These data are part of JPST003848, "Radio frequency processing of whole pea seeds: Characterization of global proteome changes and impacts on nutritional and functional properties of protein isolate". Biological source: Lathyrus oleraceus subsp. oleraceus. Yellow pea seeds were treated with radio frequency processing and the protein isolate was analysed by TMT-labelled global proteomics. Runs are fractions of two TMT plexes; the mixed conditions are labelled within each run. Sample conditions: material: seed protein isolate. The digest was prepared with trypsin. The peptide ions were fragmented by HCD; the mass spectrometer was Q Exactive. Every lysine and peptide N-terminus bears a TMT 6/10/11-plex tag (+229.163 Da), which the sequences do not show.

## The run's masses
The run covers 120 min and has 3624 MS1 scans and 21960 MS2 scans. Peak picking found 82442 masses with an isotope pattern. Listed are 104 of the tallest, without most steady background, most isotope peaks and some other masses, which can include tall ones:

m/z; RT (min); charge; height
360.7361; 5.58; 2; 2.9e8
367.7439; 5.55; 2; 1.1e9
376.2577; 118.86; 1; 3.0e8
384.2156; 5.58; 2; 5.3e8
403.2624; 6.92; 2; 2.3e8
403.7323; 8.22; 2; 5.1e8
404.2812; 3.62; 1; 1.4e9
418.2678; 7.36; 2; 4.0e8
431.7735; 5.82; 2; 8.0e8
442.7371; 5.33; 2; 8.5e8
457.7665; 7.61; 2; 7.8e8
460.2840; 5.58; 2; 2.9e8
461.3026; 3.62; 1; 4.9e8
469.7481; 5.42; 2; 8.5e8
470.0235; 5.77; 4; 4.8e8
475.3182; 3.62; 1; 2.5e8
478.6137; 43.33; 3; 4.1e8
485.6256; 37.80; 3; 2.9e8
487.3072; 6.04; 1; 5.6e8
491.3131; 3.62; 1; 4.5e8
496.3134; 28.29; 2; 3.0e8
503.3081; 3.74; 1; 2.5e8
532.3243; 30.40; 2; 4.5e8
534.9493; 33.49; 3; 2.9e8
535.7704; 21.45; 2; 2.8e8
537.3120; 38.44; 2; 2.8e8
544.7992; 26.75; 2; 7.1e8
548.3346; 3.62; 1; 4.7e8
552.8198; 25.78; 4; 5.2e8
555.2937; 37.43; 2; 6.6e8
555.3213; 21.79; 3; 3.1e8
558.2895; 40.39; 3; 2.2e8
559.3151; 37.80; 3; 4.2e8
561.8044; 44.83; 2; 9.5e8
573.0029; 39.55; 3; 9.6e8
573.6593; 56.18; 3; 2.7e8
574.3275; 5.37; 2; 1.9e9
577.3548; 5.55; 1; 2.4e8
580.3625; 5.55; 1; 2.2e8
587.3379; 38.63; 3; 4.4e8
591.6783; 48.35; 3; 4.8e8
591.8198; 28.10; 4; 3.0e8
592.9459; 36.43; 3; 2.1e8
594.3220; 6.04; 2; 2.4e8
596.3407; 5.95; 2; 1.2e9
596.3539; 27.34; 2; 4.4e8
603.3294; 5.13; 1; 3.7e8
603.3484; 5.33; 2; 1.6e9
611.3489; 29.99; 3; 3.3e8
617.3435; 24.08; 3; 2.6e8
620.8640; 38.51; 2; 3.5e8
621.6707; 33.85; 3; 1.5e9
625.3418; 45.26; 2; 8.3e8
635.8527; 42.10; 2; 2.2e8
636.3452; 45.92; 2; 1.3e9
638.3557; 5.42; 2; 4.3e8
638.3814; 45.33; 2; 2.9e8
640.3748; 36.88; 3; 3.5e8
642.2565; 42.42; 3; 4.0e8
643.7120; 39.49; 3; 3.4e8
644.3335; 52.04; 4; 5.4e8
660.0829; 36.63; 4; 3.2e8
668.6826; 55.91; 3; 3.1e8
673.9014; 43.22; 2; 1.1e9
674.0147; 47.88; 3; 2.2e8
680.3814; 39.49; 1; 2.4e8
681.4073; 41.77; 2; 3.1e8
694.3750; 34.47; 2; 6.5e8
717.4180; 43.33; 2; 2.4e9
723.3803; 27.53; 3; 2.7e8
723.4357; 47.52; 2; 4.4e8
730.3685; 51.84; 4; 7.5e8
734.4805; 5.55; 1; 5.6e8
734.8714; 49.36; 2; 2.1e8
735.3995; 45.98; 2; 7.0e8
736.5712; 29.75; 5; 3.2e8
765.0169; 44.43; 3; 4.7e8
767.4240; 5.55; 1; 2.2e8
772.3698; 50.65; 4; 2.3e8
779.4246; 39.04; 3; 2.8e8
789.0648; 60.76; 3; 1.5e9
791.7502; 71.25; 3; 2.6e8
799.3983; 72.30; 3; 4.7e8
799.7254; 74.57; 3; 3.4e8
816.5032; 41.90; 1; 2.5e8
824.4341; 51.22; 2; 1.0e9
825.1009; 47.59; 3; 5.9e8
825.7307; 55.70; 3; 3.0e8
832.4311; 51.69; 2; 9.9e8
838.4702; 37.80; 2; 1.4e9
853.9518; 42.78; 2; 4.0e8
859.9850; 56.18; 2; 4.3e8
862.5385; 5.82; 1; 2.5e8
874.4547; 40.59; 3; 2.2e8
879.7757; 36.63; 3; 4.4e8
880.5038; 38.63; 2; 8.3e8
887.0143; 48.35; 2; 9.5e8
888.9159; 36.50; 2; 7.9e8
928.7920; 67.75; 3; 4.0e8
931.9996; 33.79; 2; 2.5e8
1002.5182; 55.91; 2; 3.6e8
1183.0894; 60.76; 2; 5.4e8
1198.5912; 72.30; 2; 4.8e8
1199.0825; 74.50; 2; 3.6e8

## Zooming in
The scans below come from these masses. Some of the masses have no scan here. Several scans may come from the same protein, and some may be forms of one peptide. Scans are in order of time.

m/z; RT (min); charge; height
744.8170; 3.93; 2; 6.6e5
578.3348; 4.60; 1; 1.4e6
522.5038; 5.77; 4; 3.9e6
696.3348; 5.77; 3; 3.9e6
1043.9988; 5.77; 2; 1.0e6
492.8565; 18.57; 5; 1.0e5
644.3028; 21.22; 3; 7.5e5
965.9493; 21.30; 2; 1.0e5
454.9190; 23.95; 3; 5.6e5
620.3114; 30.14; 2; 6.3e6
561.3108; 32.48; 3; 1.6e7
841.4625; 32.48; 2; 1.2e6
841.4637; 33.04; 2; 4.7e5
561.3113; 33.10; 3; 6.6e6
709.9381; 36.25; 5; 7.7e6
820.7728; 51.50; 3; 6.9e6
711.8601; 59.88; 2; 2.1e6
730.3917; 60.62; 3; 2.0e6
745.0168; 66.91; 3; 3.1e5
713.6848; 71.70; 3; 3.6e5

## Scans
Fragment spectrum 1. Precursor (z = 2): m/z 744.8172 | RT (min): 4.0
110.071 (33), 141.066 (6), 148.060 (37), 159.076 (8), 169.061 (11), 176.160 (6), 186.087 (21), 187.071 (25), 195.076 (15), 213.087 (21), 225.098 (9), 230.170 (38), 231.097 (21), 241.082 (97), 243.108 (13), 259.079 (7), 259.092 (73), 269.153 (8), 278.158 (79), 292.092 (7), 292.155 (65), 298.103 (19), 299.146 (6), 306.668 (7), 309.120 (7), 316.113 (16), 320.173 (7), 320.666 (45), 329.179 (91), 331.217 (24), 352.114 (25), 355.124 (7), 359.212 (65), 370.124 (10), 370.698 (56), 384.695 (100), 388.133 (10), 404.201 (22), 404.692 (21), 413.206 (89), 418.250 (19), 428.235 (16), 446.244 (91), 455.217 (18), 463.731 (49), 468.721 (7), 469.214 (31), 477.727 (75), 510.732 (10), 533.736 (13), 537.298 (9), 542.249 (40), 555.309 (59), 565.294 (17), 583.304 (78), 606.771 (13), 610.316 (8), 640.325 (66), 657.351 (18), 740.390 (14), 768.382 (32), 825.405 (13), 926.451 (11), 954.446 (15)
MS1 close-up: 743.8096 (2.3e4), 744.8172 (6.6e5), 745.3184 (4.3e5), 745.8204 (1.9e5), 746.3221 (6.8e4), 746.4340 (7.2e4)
Putative IDs:
1. ESHGQGEEEEE - confident, 99%
Protein: Cupin type-1 domain-containing protein (KIW84_063801, A0A9D4W9W0)
Annotation:
| m/z | ion |
|---|---|
| 110.071 | Imm-H |
| 148.060 | y1 |
| 159.076 | int(GE-CO) |
| 169.061 | int(GE-H2O) |
| 186.087 | int(GQ) |
| 187.071 | int(GE) |
| 225.098 | int(SH) |
| 230.170 | cleaved tag |
| 243.108 | int(GQG) |
| 259.092 | y2-H2O |
| 298.103 | int(GEE-H2O) |
| 316.113 | int(GEE) |
| 331.217 | a1 |
| 359.212 | b1 |
| 384.695 | b5^2 |
| 388.133 | y3-H2O |
| 404.201 | b6-H2O^2 |
| 404.692 | b6-NH3^2 |
| 413.206 | b6^2 |
| 418.250 | a2 |
| 428.235 | b2-H2O |
| 446.244 | b2 |
| 468.721 | b7-H2O^2 |
| 469.214 | b7-NH3^2 |
| 477.727 | b7^2 |
| 533.736 | b8-NH3^2 |
| 542.249 | b8^2 |
| 555.309 | a3 |
| 565.294 | b3-H2O |
| 583.304 | b3 |
| 606.771 | b9^2 |
| 640.325 | b4 |
| 740.390 | a5 |
| 768.382 | b5 |
| 825.405 | b6 |
| 926.451 | a7 |
| 954.446 | b7 |

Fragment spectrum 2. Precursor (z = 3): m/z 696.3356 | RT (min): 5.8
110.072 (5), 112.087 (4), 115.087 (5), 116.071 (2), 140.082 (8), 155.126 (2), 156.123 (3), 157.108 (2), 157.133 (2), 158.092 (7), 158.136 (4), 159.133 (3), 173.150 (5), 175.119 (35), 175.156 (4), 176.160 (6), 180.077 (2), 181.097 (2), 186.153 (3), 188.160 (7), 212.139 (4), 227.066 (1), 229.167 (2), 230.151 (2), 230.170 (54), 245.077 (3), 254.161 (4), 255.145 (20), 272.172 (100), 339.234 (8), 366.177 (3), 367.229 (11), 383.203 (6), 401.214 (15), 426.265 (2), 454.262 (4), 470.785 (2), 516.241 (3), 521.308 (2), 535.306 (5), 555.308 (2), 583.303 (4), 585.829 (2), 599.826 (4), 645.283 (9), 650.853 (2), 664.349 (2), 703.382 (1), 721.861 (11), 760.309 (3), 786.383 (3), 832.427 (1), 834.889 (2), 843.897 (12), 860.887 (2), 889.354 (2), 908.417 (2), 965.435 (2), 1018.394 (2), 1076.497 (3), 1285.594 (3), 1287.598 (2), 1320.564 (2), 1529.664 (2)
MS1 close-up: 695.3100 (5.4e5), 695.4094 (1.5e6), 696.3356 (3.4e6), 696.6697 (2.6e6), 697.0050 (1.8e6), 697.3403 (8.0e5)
Putative IDs:
1. HSEKEEEDEDEPR - confident, 99%
Protein: Cupin type-1 domain-containing protein (KIW84_063801, A0A9D4W9W0)
Annotation:
| m/z | ion |
|---|---|
| 110.072 | Imm-H |
| 112.087 | Imm-R-NH3 |
| 157.108 | y1-H2O |
| 158.092 | y1-NH3 |
| 175.119 | y1 |
| 227.066 | int(ED-H2O) |
| 230.170 | cleaved tag |
| 245.077 | int(ED) |
| 254.161 | y2-H2O |
| 255.145 | y2-NH3 |
| 272.172 | y2 |
| 339.234 | a1 |
| 367.229 | b1 |
| 383.203 | y3-H2O |
| 401.214 | y3 |
| 426.265 | a2 |
| 454.262 | b2 |
| 470.785 | b4^2 |
| 516.241 | y4 |
| 535.306 | b5^2 |
| 555.308 | a3 |
| 583.303 | b3 |
| 599.826 | b6^2 |
| 645.283 | y5 |
| 664.349 | b7^2 |
| 703.382 | int(SEKE) |
| 721.861 | b8^2 |
| 760.309 | y6 |
| 786.383 | b9^2 |
| 834.889 | b10-H2O^2 |
| 843.897 | b10^2 |
| 860.887 | y12^2 |
| 889.354 | y7 |
| 908.417 | b11^2 |
| 1018.394 | y8 |

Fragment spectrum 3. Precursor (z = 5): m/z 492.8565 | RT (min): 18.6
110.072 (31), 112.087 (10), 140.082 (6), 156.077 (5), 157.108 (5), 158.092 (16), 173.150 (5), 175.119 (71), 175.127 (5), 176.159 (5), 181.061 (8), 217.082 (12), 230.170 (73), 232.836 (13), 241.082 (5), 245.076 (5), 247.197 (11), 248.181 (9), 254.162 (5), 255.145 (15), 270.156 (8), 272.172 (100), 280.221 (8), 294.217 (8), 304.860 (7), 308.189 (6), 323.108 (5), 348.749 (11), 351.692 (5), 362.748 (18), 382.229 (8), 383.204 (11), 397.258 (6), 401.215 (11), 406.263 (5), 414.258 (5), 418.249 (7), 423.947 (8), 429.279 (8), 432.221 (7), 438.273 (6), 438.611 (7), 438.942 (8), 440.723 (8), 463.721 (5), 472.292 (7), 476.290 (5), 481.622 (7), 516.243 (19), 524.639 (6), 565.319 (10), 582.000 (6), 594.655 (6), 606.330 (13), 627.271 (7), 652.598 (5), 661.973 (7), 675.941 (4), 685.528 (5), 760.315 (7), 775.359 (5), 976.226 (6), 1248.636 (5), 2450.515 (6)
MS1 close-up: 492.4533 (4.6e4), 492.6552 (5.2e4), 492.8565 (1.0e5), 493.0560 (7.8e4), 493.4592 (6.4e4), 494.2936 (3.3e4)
Putative IDs: unassigned

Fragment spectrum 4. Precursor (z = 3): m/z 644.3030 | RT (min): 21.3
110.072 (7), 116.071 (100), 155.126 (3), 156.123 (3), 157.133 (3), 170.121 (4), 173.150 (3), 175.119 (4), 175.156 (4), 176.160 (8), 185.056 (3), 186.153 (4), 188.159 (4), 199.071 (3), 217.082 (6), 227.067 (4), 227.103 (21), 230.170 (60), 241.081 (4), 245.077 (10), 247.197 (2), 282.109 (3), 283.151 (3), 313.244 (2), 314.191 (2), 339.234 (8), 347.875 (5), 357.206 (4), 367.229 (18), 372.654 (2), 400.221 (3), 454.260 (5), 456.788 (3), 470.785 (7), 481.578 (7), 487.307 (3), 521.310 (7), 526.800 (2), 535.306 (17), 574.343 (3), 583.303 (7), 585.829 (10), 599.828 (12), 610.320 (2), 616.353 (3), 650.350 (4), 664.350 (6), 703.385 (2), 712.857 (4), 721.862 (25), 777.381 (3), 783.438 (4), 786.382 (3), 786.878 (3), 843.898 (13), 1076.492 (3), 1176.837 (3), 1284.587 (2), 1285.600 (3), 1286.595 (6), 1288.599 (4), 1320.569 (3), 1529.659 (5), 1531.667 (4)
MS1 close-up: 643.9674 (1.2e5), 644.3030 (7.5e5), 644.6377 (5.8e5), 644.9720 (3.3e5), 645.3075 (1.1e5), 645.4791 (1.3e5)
Compared with scan 2, this peptide measures about 156.10 Da lighter. Shared peaks include scan 2's b3, b4^2, b5^2, b6^2, b7^2, b8^2, b9^2 and b10^2. Shifted by that mass: that scan's y2 to 116.071 (y1 here).
Putative IDs:
1. HSEKEEEDEDEP - confident, 99%
Protein: Cupin type-1 domain-containing protein (KIW84_063801, A0A9D4W9W0)
Annotation:
| m/z | ion |
|---|---|
| 110.072 | Imm-H |
| 116.071 | y1 |
| 199.071 | int(SE-H2O) |
| 217.082 | int(SE) |
| 227.067 | int(ED-H2O) |
| 227.103 | y2-H2O |
| 230.170 | cleaved tag |
| 245.077 | int(ED) |
| 283.151 | b3-H2O^2 |
| 339.234 | a1 |
| 367.229 | b1 |
| 454.260 | b2 |
| 470.785 | b4^2 |
| 487.307 | int(EK) |
| 535.306 | b5^2 |
| 574.343 | int(SEK) |
| 583.303 | b3 |
| 599.828 | b6^2 |
| 616.353 | int(EKE) |
| 664.350 | b7^2 |
| 703.385 | int(SEKE) |
| 712.857 | b8-H2O^2 |
| 721.862 | b8^2 |
| 777.381 | b9-H2O^2 |
| 786.382 | b9^2 |
| 786.878 | b9^2+i |
| 843.898 | b10^2 |

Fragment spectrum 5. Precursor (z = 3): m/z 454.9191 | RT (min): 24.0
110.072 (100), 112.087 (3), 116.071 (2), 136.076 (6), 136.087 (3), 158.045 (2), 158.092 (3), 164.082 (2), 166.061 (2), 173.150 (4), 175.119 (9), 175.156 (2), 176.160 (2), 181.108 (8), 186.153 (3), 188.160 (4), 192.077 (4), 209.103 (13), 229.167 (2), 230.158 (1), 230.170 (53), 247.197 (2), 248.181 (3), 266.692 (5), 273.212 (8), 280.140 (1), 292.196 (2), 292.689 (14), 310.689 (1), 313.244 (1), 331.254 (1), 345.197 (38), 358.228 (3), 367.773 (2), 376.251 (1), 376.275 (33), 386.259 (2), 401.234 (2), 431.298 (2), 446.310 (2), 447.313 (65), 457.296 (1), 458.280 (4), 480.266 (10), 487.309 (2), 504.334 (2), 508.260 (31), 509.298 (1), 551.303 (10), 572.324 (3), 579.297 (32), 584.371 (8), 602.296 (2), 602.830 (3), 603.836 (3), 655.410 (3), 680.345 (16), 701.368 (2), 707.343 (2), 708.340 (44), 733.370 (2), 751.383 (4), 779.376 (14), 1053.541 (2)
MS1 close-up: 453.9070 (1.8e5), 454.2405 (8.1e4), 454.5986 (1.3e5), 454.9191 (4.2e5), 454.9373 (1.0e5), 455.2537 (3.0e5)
Putative IDs:
1. DYAEAHAK - confident, 99%
Protein: L-ascorbate peroxidase (KIW84_052616, A0A9D4WQH1)
Annotation:
| m/z | ion |
|---|---|
| 110.072 | Imm-H |
| 136.076 | Imm-Y |
| 181.108 | int(AH-CO) |
| 209.103 | int(AH) |
| 230.170 | cleaved tag |
| 280.140 | int(AHA) |
| 292.689 | y3^2 |
| 345.197 | b1 |
| 376.275 | y1 |
| 447.313 | y2 |
| 480.266 | a2 |
| 508.260 | b2 |
| 551.303 | a3 |
| 579.297 | b3 |
| 584.371 | y3 |
| 655.410 | y4 |
| 680.345 | a4 |
| 708.340 | b4 |
| 751.383 | a5 |
| 779.376 | b5 |

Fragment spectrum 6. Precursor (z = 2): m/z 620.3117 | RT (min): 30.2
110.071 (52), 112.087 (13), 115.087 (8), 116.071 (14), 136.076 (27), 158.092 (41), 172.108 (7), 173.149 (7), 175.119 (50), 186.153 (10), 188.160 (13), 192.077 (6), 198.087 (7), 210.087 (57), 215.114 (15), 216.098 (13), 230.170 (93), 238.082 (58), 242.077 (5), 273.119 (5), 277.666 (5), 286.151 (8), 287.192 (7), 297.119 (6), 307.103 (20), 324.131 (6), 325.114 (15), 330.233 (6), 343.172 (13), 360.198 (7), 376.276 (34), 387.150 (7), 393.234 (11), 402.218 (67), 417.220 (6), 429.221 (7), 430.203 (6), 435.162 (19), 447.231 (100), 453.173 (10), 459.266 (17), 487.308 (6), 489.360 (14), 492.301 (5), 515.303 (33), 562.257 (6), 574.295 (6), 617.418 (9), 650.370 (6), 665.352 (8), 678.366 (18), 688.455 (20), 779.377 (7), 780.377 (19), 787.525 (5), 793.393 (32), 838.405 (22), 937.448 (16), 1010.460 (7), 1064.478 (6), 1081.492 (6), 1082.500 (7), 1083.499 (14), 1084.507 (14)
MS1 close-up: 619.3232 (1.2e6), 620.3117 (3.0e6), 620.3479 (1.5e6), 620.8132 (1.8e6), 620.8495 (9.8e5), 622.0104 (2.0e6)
Putative IDs:
1. GDLYN[Deamidated]SGAGR - confident, 99%
Protein: Cupin type-1 domain-containing protein (KIW84_063801, A0A9D4W9W0)
Annotation:
| m/z | ion |
|---|---|
| 112.087 | Imm-R-NH3 |
| 136.076 | Imm-Y |
| 158.092 | y1-NH3 |
| 175.119 | y1 |
| 198.087 | int(SGA-H2O) |
| 215.114 | y2-NH3 |
| 216.098 | int(SGA) |
| 230.170 | cleaved tag |
| 273.119 | y6-NH3^2 |
| 286.151 | y3-NH3 |
| 287.192 | b1 |
| 343.172 | y4-NH3 |
| 360.198 | y4 |
| 402.218 | b2 |
| 429.221 | y5-H2O |
| 430.203 | y5-NH3 |
| 447.231 | y5 |
| 487.308 | a3 |
| 515.303 | b3 |
| 562.257 | y6 |
| 650.370 | a4 |
| 678.366 | b4 |
| 793.393 | b5 |
| 838.405 | y8 |
| 937.448 | b7 |

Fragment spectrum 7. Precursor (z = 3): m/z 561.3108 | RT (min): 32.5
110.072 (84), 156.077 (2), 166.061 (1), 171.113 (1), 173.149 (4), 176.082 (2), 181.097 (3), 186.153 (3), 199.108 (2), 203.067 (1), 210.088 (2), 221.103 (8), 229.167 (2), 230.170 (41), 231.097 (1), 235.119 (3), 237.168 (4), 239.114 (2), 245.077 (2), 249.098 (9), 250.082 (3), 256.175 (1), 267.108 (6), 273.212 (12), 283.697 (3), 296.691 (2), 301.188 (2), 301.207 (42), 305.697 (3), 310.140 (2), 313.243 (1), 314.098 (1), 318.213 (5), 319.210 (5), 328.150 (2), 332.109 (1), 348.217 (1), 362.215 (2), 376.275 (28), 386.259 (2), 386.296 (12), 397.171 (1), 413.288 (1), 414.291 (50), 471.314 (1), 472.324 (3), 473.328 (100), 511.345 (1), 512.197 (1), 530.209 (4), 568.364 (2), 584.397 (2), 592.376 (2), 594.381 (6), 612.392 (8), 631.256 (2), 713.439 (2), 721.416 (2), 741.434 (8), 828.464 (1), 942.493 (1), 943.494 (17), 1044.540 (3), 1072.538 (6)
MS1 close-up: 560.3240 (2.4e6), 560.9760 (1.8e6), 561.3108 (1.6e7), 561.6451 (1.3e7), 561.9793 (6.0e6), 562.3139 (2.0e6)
Putative IDs:
1. ALPTESDEHPK - confident, 99%
Protein: 60S ribosomal protein L18a-2 (KIW84_015067, A0A9D5GZV6)
Annotation:
| m/z | ion |
|---|---|
| 110.072 | Imm-H |
| 171.113 | int(PT-CO) |
| 181.097 | int(PT-H2O) |
| 199.108 | int(PT) |
| 203.067 | int(SD) |
| 230.170 | cleaved tag |
| 231.097 | int(TE) |
| 235.119 | int(HP) |
| 237.168 | y2^2 |
| 239.114 | int(EH-CO) |
| 245.077 | int(DE) |
| 249.098 | int(EH-H2O) |
| 267.108 | int(EH) |
| 273.212 | a1 |
| 301.207 | b1 |
| 305.697 | y3^2 |
| 310.140 | int(PTE-H2O) |
| 314.098 | int(ESD-H2O) |
| 328.150 | int(PTE) |
| 332.109 | int(ESD) |
| 376.275 | y1 |
| 386.296 | a2 |
| 414.291 | b2 |
| 473.328 | y2 |
| 511.345 | b3 |
| 530.209 | int(PTESD) |
| 584.397 | a4 |
| 592.376 | y3-H2O |
| 594.381 | b4-H2O |
| 612.392 | b4 |
| 713.439 | a5 |
| 721.416 | y4-H2O |
| 741.434 | b5 |
| 828.464 | b6 |
| 943.494 | b7 |
| 1044.540 | a8 |
| 1072.538 | b8 |

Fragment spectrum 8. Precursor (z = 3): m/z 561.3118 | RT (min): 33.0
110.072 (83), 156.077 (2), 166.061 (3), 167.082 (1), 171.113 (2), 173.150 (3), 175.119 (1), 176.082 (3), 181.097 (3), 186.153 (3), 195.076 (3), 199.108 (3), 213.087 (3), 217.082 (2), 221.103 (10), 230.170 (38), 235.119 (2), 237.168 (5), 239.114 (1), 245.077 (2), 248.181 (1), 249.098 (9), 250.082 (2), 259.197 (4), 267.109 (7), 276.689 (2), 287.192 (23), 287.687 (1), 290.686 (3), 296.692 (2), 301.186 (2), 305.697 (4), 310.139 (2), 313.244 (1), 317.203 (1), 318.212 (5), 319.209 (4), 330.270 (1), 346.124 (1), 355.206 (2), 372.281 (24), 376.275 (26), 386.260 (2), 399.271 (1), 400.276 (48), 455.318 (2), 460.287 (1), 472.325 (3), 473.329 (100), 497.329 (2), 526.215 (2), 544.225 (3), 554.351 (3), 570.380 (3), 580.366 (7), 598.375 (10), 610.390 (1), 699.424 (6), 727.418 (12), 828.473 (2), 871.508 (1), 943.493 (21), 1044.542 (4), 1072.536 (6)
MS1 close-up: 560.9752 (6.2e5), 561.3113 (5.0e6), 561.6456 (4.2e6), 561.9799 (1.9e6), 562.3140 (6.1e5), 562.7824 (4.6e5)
Putative IDs:
1. GLPTETDEHPK - confident, 99%
Protein: a variant or close relative of 60S ribosomal protein L18a-2 (KIW84_015067, A0A9D5GZV6)
Annotation:
| m/z | ion |
|---|---|
| 110.072 | Imm-H |
| 171.113 | int(PT-CO) |
| 181.097 | int(PT-H2O) |
| 199.108 | int(PT) |
| 217.082 | int(TD) |
| 230.170 | cleaved tag |
| 235.119 | int(HP) |
| 237.168 | y2^2 |
| 239.114 | int(EH-CO) |
| 245.077 | int(DE) |
| 249.098 | int(EH-H2O) |
| 259.197 | a1 |
| 267.109 | int(EH) |
| 287.192 | b1 |
| 305.697 | y3^2 |
| 346.124 | int(ETD) |
| 372.281 | a2 |
| 376.275 | y1 |
| 400.276 | b2 |
| 455.318 | y2-H2O |
| 473.329 | y2 |
| 497.329 | b3 |
| 544.225 | int(PTETD) |
| 570.380 | a4 |
| 580.366 | b4-H2O |
| 598.375 | b4 |
| 610.390 | y3 |
| 699.424 | a5 |
| 727.418 | b5 |
| 828.473 | b6 |
| 943.493 | b7 |
| 1044.542 | a8 |
| 1072.536 | b8 |

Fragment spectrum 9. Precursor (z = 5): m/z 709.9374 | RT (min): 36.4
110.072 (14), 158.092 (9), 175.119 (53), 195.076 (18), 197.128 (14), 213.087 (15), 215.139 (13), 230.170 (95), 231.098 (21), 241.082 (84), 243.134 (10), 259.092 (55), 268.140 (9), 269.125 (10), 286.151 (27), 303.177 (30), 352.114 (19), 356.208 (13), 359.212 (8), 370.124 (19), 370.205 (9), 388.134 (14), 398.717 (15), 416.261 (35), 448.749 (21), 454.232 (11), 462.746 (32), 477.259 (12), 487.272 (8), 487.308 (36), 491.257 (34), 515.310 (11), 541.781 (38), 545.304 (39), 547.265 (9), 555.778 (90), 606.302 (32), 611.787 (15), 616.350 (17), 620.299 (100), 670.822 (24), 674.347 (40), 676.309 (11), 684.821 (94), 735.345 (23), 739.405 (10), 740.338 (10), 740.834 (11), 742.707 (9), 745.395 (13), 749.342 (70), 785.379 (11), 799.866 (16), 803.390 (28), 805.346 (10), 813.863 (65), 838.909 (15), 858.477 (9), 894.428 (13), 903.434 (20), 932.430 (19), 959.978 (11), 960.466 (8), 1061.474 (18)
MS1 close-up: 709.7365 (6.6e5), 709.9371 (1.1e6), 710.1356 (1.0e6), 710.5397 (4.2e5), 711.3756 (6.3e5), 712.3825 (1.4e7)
Putative IDs:
1. RESHGQGEEEEELEKEEEEEEEIQR with an M+1 precursor - confident, 99%
Protein: Cupin type-1 domain-containing protein (KIW84_063801, A0A9D4W9W0)
Annotation:
| m/z | ion |
|---|---|
| 110.072 | Imm-H |
| 158.092 | y1-NH3 |
| 175.119 | y1 |
| 215.139 | int(EL-CO) |
| 230.170 | cleaved tag |
| 231.098 | int(EE-CO) |
| 241.082 | int(EE-H2O) |
| 243.134 | int(EL) |
| 259.092 | int(EE) |
| 286.151 | y2-NH3 |
| 303.177 | y2 |
| 370.124 | int(EEE-H2O) |
| 370.205 | b4^2 |
| 388.134 | int(EEE) |
| 398.717 | b5^2 |
| 416.261 | y3 |
| 454.232 | b6-NH3^2 |
| 462.746 | b6^2 |
| 487.308 | int(EK) |
| 491.257 | b7^2 |
| 515.310 | b2 |
| 545.304 | y4 |
| 547.265 | b8-NH3^2 |
| 555.778 | b8^2 |
| 611.787 | b9-NH3^2 |
| 616.350 | int(EKE) |
| 620.299 | b9^2 |
| 674.347 | y5 |
| 676.309 | b10-NH3^2 |
| 684.821 | b10^2 |
| 739.405 | b4 |
| 740.338 | b11-H2O^2 |
| 740.834 | b11-NH3^2 |
| 742.707 | b15^3 |
| 745.395 | int(EKEE) |
| 749.342 | b11^2 |
| 785.379 | y6-H2O |
| 803.390 | y6 |
| 805.346 | b12-NH3^2 |
| 813.863 | b12^2 |
| 838.909 | y11^2 |
| 894.428 | y12-H2O^2 |
| 903.434 | y12^2 |
| 932.430 | y7 |
| 959.978 | y13^2 |
| 1061.474 | y8 |

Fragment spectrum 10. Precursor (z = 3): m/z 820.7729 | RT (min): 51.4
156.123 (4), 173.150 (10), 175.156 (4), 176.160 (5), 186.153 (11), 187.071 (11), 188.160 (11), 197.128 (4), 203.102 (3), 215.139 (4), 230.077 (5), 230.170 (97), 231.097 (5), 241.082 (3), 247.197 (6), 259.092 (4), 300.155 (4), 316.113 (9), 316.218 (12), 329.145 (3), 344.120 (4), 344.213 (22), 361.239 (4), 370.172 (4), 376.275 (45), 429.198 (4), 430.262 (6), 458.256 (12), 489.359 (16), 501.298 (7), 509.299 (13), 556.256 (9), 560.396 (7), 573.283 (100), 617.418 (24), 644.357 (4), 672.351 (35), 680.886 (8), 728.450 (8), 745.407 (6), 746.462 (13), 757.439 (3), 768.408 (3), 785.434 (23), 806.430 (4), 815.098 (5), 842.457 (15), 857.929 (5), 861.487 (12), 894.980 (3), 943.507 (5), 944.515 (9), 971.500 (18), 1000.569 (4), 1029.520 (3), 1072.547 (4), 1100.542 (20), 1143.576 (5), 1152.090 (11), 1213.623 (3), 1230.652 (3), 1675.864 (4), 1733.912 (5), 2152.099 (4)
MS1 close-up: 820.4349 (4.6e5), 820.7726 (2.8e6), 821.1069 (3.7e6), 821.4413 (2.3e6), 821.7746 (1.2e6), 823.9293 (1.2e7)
Putative IDs:
1. NNDVLGEEITERDEGALK - confident, 99%
Protein: Nucleosome assembly protein 1 (KIW84_013873, A0A9D5GYE0)
Annotation:
| m/z | ion |
|---|---|
| 187.071 | int(GE) |
| 197.128 | int(IT-H2O) |
| 203.102 | int(TE-CO) |
| 215.139 | int(IT) |
| 230.077 | int(ND) |
| 230.170 | cleaved tag |
| 231.097 | int(TE) |
| 241.082 | int(EE-H2O) |
| 259.092 | int(EE) |
| 300.155 | int(LGE) |
| 316.113 | int(GEE) |
| 316.218 | a1 |
| 329.145 | int(NDV) |
| 344.213 | b1 |
| 376.275 | y1 |
| 429.198 | int(LGEE) |
| 430.262 | a2 |
| 458.256 | b2 |
| 489.359 | y2 |
| 509.299 | y7^2 |
| 556.256 | b3-NH3 |
| 560.396 | y3 |
| 573.283 | b3 |
| 617.418 | y4 |
| 644.357 | a4 |
| 672.351 | b4 |
| 680.886 | y10^2 |
| 728.450 | y5-H2O |
| 745.407 | y11^2 |
| 746.462 | y5 |
| 757.439 | a5 |
| 768.408 | b5-NH3 |
| 785.434 | b5 |
| 815.098 | precursor-NH3^3 |
| 842.457 | b6 |
| 857.929 | b13^2 |
| 861.487 | y6 |
| 894.980 | y14^2 |
| 943.507 | a7 |
| 944.515 | y15^2 |
| 971.500 | b7 |
| 1000.569 | y7-NH3 |
| 1072.547 | a8 |
| 1100.542 | b8 |
| 1213.623 | b9 |
| 1230.652 | y9-NH3 |
| 1675.864 | y13 |

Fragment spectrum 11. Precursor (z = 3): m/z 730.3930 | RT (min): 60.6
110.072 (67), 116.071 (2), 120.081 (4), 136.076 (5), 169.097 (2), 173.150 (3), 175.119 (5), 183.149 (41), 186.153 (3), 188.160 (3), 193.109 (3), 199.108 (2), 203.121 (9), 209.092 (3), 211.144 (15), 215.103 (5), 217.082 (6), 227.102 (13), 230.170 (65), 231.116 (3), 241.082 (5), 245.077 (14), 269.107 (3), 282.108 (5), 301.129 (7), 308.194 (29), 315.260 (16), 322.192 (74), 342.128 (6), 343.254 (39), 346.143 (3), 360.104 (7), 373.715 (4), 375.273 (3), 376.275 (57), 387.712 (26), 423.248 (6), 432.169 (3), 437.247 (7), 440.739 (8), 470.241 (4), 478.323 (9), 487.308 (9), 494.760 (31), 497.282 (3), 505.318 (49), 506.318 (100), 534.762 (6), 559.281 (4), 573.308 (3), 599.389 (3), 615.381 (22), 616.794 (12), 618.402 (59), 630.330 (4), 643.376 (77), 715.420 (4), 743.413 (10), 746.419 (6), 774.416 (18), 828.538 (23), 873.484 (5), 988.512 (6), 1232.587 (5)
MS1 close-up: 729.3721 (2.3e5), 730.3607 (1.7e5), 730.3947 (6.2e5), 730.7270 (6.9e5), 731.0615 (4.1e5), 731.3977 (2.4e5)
Putative IDs:
1. IYHMVDEDEPILEK - confident, 99%
Protein: Nucleosome assembly protein 1 (KIW84_013873, A0A9D5GYE0)
Annotation:
| m/z | ion |
|---|---|
| 110.072 | Imm-H |
| 136.076 | Imm-Y |
| 183.149 | int(PI-CO) |
| 199.108 | int(EP-CO) |
| 203.121 | int(MV-CO) |
| 209.092 | int(EP-H2O) |
| 211.144 | int(PI) |
| 215.103 | int(VD) |
| 217.082 | int(DE-CO) |
| 227.102 | int(EP) |
| 230.170 | cleaved tag |
| 231.116 | int(MV) |
| 245.077 | int(DE) |
| 269.107 | int(HM) |
| 301.129 | int(YH) |
| 315.260 | a1 |
| 322.192 | b3^2 |
| 342.128 | int(DEP) |
| 343.254 | b1 |
| 346.143 | int(MVD) |
| 360.104 | int(DED) |
| 376.275 | y1 |
| 387.712 | b4^2 |
| 432.169 | int(YHM) |
| 437.247 | b5^2 |
| 478.323 | a2 |
| 487.308 | y2-H2O |
| 494.760 | b6^2 |
| 505.318 | y2 |
| 506.318 | b2 |
| 559.281 | b7^2 |
| 615.381 | a3 |
| 616.794 | b8^2 |
| 618.402 | y3 |
| 643.376 | b3 |
| 746.419 | a4 |
| 774.416 | b4 |
| 828.538 | y5 |
| 873.484 | b5 |
| 988.512 | b6 |
| 1232.587 | b8 |

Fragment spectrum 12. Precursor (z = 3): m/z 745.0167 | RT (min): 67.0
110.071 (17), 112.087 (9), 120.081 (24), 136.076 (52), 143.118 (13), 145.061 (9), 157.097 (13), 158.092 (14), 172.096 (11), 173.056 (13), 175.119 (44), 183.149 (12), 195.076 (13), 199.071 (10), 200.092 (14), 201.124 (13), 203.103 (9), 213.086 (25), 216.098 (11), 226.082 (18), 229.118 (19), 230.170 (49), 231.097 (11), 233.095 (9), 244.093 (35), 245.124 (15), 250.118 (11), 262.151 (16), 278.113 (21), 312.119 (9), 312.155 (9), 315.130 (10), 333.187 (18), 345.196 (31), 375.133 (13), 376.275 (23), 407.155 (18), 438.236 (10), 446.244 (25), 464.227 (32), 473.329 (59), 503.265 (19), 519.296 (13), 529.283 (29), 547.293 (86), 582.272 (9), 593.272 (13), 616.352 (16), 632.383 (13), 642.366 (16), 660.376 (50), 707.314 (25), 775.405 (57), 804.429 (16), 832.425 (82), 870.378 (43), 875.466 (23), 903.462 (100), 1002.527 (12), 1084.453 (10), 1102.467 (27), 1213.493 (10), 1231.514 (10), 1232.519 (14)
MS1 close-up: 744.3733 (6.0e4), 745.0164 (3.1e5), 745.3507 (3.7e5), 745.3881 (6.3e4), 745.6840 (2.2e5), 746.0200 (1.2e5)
Putative IDs:
1. DTTLN[Deamidated]GAVETMYNEMASR - confident, 99%
Protein: a variant or close relative of 60S ribosomal protein L18a-2 (KIW84_015067, A0A9D5GZV6)
Annotation:
| m/z | ion |
|---|---|
| 112.087 | Imm-R-NH3 |
| 136.076 | Imm-Y |
| 145.061 | int(N[Deamidated]G-CO) |
| 158.092 | y1-NH3 |
| 173.056 | int(N[Deamidated]G) |
| 175.119 | y1 |
| 201.124 | int(LN[Deamidated]-CO) |
| 203.103 | int(TT) |
| 213.086 | int(ET-H2O) |
| 216.098 | int(NE-CO) |
| 226.082 | int(NE-H2O) |
| 229.118 | int(LN[Deamidated]) |
| 230.170 | cleaved tag |
| 231.097 | int(ET) |
| 233.095 | int(TM) |
| 244.093 | int(NE) |
| 245.124 | y2-NH3 |
| 250.118 | int(YN-CO) |
| 262.151 | y2 |
| 278.113 | int(YN) |
| 333.187 | y3 |
| 345.196 | b1 |
| 375.133 | int(NEM) |
| 407.155 | int(YNE) |
| 446.244 | b2 |
| 464.227 | y4 |
| 519.296 | a3 |
| 529.283 | b3-H2O |
| 547.293 | b3 |
| 593.272 | y5 |
| 632.383 | a4 |
| 642.366 | b4-H2O |
| 660.376 | b4 |
| 707.314 | y6 |
| 775.405 | b5 |
| 804.429 | a6 |
| 832.425 | b6 |
| 870.378 | y7 |
| 875.466 | a7 |
| 903.462 | b7 |
| 1002.527 | b8 |
| 1084.453 | y9-H2O |
| 1102.467 | y9 |
| 1213.493 | y10-H2O |
| 1231.514 | y10 |
| 1232.519 | y10+i |

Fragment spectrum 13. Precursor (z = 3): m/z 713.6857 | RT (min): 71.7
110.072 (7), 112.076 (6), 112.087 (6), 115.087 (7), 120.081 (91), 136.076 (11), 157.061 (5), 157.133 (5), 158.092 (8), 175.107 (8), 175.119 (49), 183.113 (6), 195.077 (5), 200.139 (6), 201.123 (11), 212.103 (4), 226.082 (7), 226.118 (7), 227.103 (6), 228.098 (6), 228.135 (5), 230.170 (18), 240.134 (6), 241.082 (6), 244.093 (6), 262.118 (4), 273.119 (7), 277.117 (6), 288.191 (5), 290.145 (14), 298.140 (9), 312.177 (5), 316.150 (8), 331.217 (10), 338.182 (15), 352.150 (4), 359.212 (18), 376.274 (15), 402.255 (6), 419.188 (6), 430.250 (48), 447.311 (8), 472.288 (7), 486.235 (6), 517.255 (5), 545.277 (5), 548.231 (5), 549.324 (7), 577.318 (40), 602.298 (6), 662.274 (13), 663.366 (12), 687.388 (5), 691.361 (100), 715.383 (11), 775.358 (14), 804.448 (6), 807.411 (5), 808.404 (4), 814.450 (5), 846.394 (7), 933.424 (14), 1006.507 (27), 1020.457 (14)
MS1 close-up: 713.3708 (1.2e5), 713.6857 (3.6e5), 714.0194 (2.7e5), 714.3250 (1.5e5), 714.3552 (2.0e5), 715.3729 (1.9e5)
Putative IDs:
1. EAFNISDLSSALNEEDR - confident, 99%
Protein: Nucleosome assembly protein 1 (KIW84_013873, A0A9D5GYE0)
Annotation:
| m/z | ion |
|---|---|
| 112.087 | Imm-R-NH3 |
| 120.081 | Imm-F |
| 158.092 | y1-NH3 |
| 175.119 | y1 |
| 183.113 | int(IS-H2O) |
| 200.139 | int(NI-CO) |
| 201.123 | int(IS) |
| 226.082 | int(NE-H2O) |
| 228.135 | int(NI) |
| 230.170 | cleaved tag |
| 244.093 | int(NE) |
| 262.118 | int(FN) |
| 273.119 | y2-NH3 |
| 290.145 | y2 |
| 298.140 | int(ISD-H2O) |
| 316.150 | int(ISD) |
| 331.217 | a1 |
| 359.212 | b1 |
| 402.255 | a2 |
| 419.188 | y3 |
| 430.250 | b2 |
| 548.231 | y4 |
| 549.324 | a3 |
| 577.318 | b3 |
| 662.274 | y5 |
| 663.366 | a4 |
| 691.361 | b4 |
| 775.358 | y6 |
| 804.448 | b5 |
| 846.394 | y7 |
| 933.424 | y8 |
| 1006.507 | b7 |
| 1020.457 | y9 |

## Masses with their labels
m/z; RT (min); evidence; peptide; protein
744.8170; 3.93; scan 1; ESHGQGEEEEE; Cupin type-1 domain-containing protein (A0A9D4W9W0)
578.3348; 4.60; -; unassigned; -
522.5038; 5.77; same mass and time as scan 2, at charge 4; HSEKEEEDEDEPR; Cupin type-1 domain-containing protein (A0A9D4W9W0)
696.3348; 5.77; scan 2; HSEKEEEDEDEPR; Cupin type-1 domain-containing protein (A0A9D4W9W0)
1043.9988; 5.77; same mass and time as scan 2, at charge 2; HSEKEEEDEDEPR; Cupin type-1 domain-containing protein (A0A9D4W9W0)
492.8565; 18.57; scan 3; unassigned; -
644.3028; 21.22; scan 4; HSEKEEEDEDEP; Cupin type-1 domain-containing protein (A0A9D4W9W0)
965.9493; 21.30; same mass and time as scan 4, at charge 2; HSEKEEEDEDEP; Cupin type-1 domain-containing protein (A0A9D4W9W0)
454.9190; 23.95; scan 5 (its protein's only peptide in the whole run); DYAEAHAK; L-ascorbate peroxidase (A0A9D4WQH1) (rests on one peptide)
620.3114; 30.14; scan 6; GDLYN[Deamidated]SGAGR; Cupin type-1 domain-containing protein (A0A9D4W9W0)
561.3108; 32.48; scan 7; ALPTESDEHPK; 60S ribosomal protein L18a-2 (A0A9D5GZV6)
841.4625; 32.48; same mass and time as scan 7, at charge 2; ALPTESDEHPK; 60S ribosomal protein L18a-2 (A0A9D5GZV6)
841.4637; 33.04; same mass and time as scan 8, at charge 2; GLPTETDEHPK; a variant or close relative of 60S ribosomal protein L18a-2 (A0A9D5GZV6)
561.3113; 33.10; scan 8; GLPTETDEHPK; a variant or close relative of 60S ribosomal protein L18a-2 (A0A9D5GZV6)
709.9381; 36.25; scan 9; RESHGQGEEEEELEKEEEEEEEIQR with an M+1 precursor; Cupin type-1 domain-containing protein (A0A9D4W9W0)
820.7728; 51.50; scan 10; NNDVLGEEITERDEGALK; Nucleosome assembly protein 1 (A0A9D5GYE0)
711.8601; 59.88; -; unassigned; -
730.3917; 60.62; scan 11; IYHMVDEDEPILEK; Nucleosome assembly protein 1 (A0A9D5GYE0)
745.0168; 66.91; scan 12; DTTLN[Deamidated]GAVETMYNEMASR; a variant or close relative of 60S ribosomal protein L18a-2 (A0A9D5GZV6)
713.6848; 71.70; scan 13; EAFNISDLSSALNEEDR; Nucleosome assembly protein 1 (A0A9D5GYE0)

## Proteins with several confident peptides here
- Scans 1, 2, 4, 6 and 9: 5 peptides of Cupin type-1 domain-containing protein (KIW84_063801, A0A9D4W9W0). These scans cover residues 328-340, 357-381 and 410-419 of its 566 residues.
- Scans 7, 8 and 12: 3 peptides of 60S ribosomal protein L18a-2 (KIW84_015067, A0A9D5GZV6) or of its close relatives.
- Scans 10, 11 and 13: 3 peptides of Nucleosome assembly protein 1 (KIW84_013873, A0A9D5GYE0). These scans cover residues 6-22, 132-149 and 185-198 of its 367 residues.